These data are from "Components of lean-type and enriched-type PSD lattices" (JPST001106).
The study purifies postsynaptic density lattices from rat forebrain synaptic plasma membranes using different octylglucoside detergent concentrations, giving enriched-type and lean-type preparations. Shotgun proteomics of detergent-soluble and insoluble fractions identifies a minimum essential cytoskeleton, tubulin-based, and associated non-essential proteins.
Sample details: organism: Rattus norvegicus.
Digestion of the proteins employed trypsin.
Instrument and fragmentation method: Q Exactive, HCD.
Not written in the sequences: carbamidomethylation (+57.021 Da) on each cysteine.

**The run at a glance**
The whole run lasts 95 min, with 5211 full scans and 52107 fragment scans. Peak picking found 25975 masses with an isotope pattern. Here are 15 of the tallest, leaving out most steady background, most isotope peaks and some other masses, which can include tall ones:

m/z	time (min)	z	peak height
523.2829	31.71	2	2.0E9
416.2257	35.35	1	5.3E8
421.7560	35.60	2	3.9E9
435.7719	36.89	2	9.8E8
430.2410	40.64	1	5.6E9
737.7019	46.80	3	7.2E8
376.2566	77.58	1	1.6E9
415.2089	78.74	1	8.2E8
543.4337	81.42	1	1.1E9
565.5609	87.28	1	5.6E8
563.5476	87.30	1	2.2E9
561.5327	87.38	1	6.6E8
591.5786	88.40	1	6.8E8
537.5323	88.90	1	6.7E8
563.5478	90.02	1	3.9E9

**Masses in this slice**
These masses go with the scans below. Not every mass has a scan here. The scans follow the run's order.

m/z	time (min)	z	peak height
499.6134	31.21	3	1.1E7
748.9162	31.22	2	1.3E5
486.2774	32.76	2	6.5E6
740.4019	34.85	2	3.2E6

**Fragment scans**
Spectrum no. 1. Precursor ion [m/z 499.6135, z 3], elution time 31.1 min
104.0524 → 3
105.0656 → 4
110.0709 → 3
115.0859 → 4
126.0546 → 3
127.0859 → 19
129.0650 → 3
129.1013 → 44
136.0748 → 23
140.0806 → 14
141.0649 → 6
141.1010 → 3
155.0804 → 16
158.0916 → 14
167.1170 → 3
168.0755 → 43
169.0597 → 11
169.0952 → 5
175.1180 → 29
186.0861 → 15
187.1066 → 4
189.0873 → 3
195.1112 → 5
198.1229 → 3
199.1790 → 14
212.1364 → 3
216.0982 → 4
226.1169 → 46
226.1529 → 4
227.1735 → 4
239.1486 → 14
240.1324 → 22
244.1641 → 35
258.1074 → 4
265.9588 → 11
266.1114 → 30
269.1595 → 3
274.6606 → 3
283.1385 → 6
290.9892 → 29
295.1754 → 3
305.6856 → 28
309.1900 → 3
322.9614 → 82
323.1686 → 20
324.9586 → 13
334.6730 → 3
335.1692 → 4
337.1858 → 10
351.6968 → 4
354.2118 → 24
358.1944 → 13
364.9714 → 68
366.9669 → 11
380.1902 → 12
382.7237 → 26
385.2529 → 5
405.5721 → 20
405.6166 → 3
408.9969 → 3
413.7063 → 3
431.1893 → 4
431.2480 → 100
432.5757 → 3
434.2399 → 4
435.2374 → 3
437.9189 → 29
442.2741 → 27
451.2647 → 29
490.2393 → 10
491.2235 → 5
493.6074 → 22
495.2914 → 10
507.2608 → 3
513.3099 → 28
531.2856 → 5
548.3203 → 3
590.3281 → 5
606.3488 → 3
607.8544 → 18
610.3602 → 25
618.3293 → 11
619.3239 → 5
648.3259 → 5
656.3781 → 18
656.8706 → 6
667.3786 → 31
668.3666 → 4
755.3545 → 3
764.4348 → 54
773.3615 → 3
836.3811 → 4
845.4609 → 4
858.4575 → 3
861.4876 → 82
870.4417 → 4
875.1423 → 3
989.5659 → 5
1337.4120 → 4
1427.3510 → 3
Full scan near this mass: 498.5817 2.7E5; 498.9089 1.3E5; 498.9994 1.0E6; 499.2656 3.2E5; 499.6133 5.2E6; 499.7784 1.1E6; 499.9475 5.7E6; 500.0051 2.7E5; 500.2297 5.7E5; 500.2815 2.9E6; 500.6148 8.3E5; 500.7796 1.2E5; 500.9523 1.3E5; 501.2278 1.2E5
First choice: QGPPQKPPGPAGPIR, 99%
Assigned peaks: internal-GP-CO (127.0859), internal-AG (129.0650), internal-PA-CO (141.1010), internal-GP (155.0804), a2 (158.0916), internal-PP-CO (167.1170), b2-H2O (168.0755), b2-NH3 (169.0597), internal-PA (169.0952), y1 (175.1180), b2 (186.0861), internal-PP (195.1112), internal-PQ-CO (198.1229), internal-PQ (226.1169), internal-KP (226.1529), b3-NH3 (266.1114), b3 (283.1385), y6^2 (305.6856), internal-PPQ (323.1686), internal-PQK (354.2118), b7-H2O^2 (358.1944), b4 (380.1902), y8^2 (382.7237), y3 (385.2529), y12^3 (405.5721), y9^2 (431.2480), b9-H2O^2 (435.2374), y13^3 (437.9189), y4 (442.2741), internal-PPQK (451.2647), b5-H2O (490.2393), b5-NH3 (491.2235), precursor-H2O^3 (493.6074), y10^2 (495.2914), y5 (513.3099), y12^2 (607.8544), y6 (610.3602), b6-H2O (618.3293), y13^2 (656.3781), y7 (667.3786), y8 (764.4348), y9 (861.4876), b9-NH3 (870.4417)

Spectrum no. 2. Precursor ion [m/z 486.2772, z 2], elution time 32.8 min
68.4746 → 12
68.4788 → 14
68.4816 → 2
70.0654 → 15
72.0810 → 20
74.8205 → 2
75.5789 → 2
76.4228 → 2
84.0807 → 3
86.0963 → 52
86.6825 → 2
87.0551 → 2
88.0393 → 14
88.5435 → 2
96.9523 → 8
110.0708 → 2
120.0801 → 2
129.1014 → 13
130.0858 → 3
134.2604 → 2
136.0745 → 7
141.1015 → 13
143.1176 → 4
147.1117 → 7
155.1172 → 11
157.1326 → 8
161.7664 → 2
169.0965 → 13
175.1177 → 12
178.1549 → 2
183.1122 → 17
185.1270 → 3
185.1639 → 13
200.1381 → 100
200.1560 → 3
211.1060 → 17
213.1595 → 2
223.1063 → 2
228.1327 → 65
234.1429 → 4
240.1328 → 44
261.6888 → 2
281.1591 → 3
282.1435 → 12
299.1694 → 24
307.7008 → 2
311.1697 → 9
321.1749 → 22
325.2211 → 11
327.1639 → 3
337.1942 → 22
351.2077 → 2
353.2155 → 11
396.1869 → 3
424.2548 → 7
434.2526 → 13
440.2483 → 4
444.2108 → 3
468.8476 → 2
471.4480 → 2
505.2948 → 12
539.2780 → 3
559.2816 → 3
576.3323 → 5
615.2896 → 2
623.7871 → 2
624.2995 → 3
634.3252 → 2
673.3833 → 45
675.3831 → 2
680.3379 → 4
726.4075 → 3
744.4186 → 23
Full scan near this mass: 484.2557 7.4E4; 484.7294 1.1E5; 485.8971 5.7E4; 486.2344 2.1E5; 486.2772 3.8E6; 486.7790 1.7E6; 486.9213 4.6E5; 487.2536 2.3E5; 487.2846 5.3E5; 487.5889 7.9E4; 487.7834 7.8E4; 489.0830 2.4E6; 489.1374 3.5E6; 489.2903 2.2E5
First choice: NLAPAAISSK, 99%
Assigned peaks: imm P (70.0654), imm K-NH3 (84.0807), imm L/I (86.0963), a1 (87.0551), y1-H2O (129.1014), y1-NH3 (130.0858), internal-AP-CO (141.1015), y1 (147.1117), internal-LA-CO (157.1326), internal-AP (169.0965), internal-LA (185.1270), a2 (200.1381), b2-NH3 (211.1060), b2 (228.1327), y2 (234.1429), internal-APA (240.1328), b3-H2O (281.1591), b3-NH3 (282.1435), b3 (299.1694), internal-APAA (311.1697), y3 (321.1749), y7^2 (337.1942), internal-LAPA (353.2155), internal-PAAIS (440.2483), y5 (505.2948), y6 (576.3323), y7 (673.3833), y8-H2O (726.4075), y8 (744.4186)

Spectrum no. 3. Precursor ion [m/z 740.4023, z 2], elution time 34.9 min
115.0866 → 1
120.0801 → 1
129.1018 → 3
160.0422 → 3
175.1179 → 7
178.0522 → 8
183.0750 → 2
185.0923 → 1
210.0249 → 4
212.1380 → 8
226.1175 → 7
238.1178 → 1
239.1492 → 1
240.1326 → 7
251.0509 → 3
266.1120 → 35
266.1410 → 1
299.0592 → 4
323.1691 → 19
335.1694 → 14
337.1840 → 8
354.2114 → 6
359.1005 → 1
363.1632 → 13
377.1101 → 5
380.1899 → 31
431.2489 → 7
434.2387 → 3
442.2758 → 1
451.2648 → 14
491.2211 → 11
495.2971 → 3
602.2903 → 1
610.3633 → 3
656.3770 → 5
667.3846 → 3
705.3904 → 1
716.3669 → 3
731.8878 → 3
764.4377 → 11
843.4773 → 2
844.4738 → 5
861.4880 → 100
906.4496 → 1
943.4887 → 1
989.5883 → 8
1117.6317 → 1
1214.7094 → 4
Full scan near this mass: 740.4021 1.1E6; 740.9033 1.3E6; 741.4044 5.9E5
Against scan 1, this peptide measures about 17.03 Da lighter. Shared peaks include scan 1's y4, y6, y7, y8, y9, y9^2, y10^2 and y13^2. Shifted by that mass: that scan's b3 to 266.1120, b4 to 363.1632.
First choice: (-17.03)-QGPPQKPPGPAGPIR, 99%
Assigned peaks: y1 (175.1179), internal-PQ (226.1175), a3 (238.1178), b3 (266.1120), internal-PPQ (323.1691), a4 (335.1694), internal-PQK (354.2114), b4 (363.1632), internal-GPPQ (380.1899), y9^2 (431.2489), y4 (442.2758), internal-PPQK (451.2648), b5 (491.2211), y10^2 (495.2971), b6-NH3 (602.2903), y6 (610.3633), y13^2 (656.3770), y7 (667.3846), b7 (716.3669), precursor-NH3^2 (731.8878), y8 (764.4377), y9 (861.4880), y10 (989.5883), y11 (1117.6317)

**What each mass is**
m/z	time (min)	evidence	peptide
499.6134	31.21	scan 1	QGPPQKPPGPAGPIR
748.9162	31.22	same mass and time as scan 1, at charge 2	QGPPQKPPGPAGPIR
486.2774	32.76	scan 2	NLAPAAISSK
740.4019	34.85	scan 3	(-17.03)-QGPPQKPPGPAGPIR